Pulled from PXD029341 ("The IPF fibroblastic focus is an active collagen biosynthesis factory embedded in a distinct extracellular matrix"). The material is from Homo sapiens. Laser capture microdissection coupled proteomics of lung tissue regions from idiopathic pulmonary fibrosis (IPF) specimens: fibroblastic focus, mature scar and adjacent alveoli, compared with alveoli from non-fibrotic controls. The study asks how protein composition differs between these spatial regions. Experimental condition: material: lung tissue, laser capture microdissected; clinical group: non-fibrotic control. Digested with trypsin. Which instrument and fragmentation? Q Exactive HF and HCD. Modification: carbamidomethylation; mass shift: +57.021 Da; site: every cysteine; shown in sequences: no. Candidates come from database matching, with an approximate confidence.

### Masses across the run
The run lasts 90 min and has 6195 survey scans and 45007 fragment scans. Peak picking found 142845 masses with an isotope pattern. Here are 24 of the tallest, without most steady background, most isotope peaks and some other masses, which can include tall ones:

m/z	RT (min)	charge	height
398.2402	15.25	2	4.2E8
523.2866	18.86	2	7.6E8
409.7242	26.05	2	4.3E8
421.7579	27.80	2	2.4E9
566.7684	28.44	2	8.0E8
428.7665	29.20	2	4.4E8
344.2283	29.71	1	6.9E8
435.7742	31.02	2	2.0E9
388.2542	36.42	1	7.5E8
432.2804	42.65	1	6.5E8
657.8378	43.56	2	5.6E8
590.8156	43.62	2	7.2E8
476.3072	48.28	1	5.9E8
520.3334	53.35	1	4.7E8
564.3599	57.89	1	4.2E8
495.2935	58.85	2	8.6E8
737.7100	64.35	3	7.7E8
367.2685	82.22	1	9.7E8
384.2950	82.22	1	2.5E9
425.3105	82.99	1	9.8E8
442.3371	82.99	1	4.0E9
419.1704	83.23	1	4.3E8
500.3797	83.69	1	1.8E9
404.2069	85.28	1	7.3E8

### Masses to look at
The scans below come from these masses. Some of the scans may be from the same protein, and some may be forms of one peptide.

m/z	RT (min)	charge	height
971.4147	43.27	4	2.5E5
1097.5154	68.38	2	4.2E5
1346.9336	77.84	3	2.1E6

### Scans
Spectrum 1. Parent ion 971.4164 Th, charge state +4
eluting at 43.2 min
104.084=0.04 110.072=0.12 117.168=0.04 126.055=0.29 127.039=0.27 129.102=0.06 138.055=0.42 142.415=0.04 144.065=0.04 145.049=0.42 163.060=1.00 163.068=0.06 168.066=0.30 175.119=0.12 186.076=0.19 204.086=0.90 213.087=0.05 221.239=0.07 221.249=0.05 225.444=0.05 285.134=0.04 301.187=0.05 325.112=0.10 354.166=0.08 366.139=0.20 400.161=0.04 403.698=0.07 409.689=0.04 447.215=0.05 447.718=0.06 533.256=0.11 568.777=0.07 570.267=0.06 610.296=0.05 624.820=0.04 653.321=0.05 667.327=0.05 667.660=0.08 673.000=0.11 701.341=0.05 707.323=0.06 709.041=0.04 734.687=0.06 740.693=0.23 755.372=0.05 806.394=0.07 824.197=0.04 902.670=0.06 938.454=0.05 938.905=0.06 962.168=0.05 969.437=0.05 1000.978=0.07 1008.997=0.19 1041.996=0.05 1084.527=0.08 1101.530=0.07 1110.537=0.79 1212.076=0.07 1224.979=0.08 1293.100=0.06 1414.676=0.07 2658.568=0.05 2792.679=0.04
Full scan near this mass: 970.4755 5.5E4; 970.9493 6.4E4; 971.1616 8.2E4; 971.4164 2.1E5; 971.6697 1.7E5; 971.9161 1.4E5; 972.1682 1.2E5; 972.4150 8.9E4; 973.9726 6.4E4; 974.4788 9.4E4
Assignments: 175.119 is y1 +R, 285.134 is b2 +HF, 400.161 is b3 +D, 570.267 is b5 +VA, 707.323 is b6 +H, 354.166 is b6²⁺, 806.394 is b7 +V, 403.698 is b7²⁺, 447.215 is b8²⁺ +S, 533.256 is b10²⁺ +TA, 568.777 is b11²⁺ +A, 610.296 is b12-H2O²⁺, 138.055 is oxonium HexNAc fragment, 144.065 is oxonium HexNAc fragment, 168.066 is oxonium HexNAc-2H2O, 186.076 is oxonium HexNAc-H2O, 204.086 is oxonium HexNAc, 366.139 is oxonium HexHexNAc, 673.000 is Y0³⁺, 740.693 is Y1³⁺, 1008.997 is Y0²⁺, 1110.537 is Y1²⁺, 1212.076 is Y2²⁺, 1293.100 is Y3²⁺, 110.072 is immonium H, 447.718 is b8²⁺ isotope
Best candidate: HFDVAHVSTAATSN[Glycan:HexNAc2Hex9]FSAVR at M+1, highly likely
Source protein: Thyroglobulin (TG, P01266)

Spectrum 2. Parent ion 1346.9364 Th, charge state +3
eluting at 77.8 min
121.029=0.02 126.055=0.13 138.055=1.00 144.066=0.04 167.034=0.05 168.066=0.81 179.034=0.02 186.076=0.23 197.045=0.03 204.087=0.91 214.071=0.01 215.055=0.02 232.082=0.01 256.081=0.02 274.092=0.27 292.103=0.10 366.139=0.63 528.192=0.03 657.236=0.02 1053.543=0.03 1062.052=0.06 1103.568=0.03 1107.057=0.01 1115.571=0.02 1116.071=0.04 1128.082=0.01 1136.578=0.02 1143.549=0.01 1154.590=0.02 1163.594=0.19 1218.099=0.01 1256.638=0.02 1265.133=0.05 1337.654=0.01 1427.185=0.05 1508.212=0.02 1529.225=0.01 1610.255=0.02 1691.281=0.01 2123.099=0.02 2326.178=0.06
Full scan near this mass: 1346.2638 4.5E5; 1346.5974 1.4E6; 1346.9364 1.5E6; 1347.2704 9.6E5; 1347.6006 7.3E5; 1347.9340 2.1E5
Assignments: no ion series assigned
Best candidate: no peptide assigned

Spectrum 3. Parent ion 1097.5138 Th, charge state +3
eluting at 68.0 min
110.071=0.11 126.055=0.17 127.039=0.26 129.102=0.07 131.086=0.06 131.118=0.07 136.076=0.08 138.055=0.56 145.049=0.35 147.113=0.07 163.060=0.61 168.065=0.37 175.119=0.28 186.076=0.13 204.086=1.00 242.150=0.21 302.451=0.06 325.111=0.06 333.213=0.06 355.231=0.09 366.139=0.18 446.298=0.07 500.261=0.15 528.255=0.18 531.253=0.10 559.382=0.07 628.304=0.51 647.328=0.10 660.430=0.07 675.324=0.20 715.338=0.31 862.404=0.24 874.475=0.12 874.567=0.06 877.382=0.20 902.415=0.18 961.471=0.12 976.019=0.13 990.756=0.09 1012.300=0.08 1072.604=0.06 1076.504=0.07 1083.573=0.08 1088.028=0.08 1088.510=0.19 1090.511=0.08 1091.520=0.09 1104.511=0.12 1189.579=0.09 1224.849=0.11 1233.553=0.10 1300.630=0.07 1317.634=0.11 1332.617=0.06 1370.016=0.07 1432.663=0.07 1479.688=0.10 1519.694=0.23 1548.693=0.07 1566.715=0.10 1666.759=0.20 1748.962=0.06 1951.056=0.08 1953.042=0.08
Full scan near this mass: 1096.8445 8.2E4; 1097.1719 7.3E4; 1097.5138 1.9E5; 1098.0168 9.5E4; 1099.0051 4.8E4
Assignments: no ion series assigned
Best candidate: no reliable match

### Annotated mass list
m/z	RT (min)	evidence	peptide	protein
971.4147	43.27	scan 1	HFDVAHVSTAATSN[Glycan:HexNAc2Hex9]FSAVR at M+1	TG
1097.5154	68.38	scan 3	unlabelled	-
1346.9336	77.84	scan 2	unlabelled	-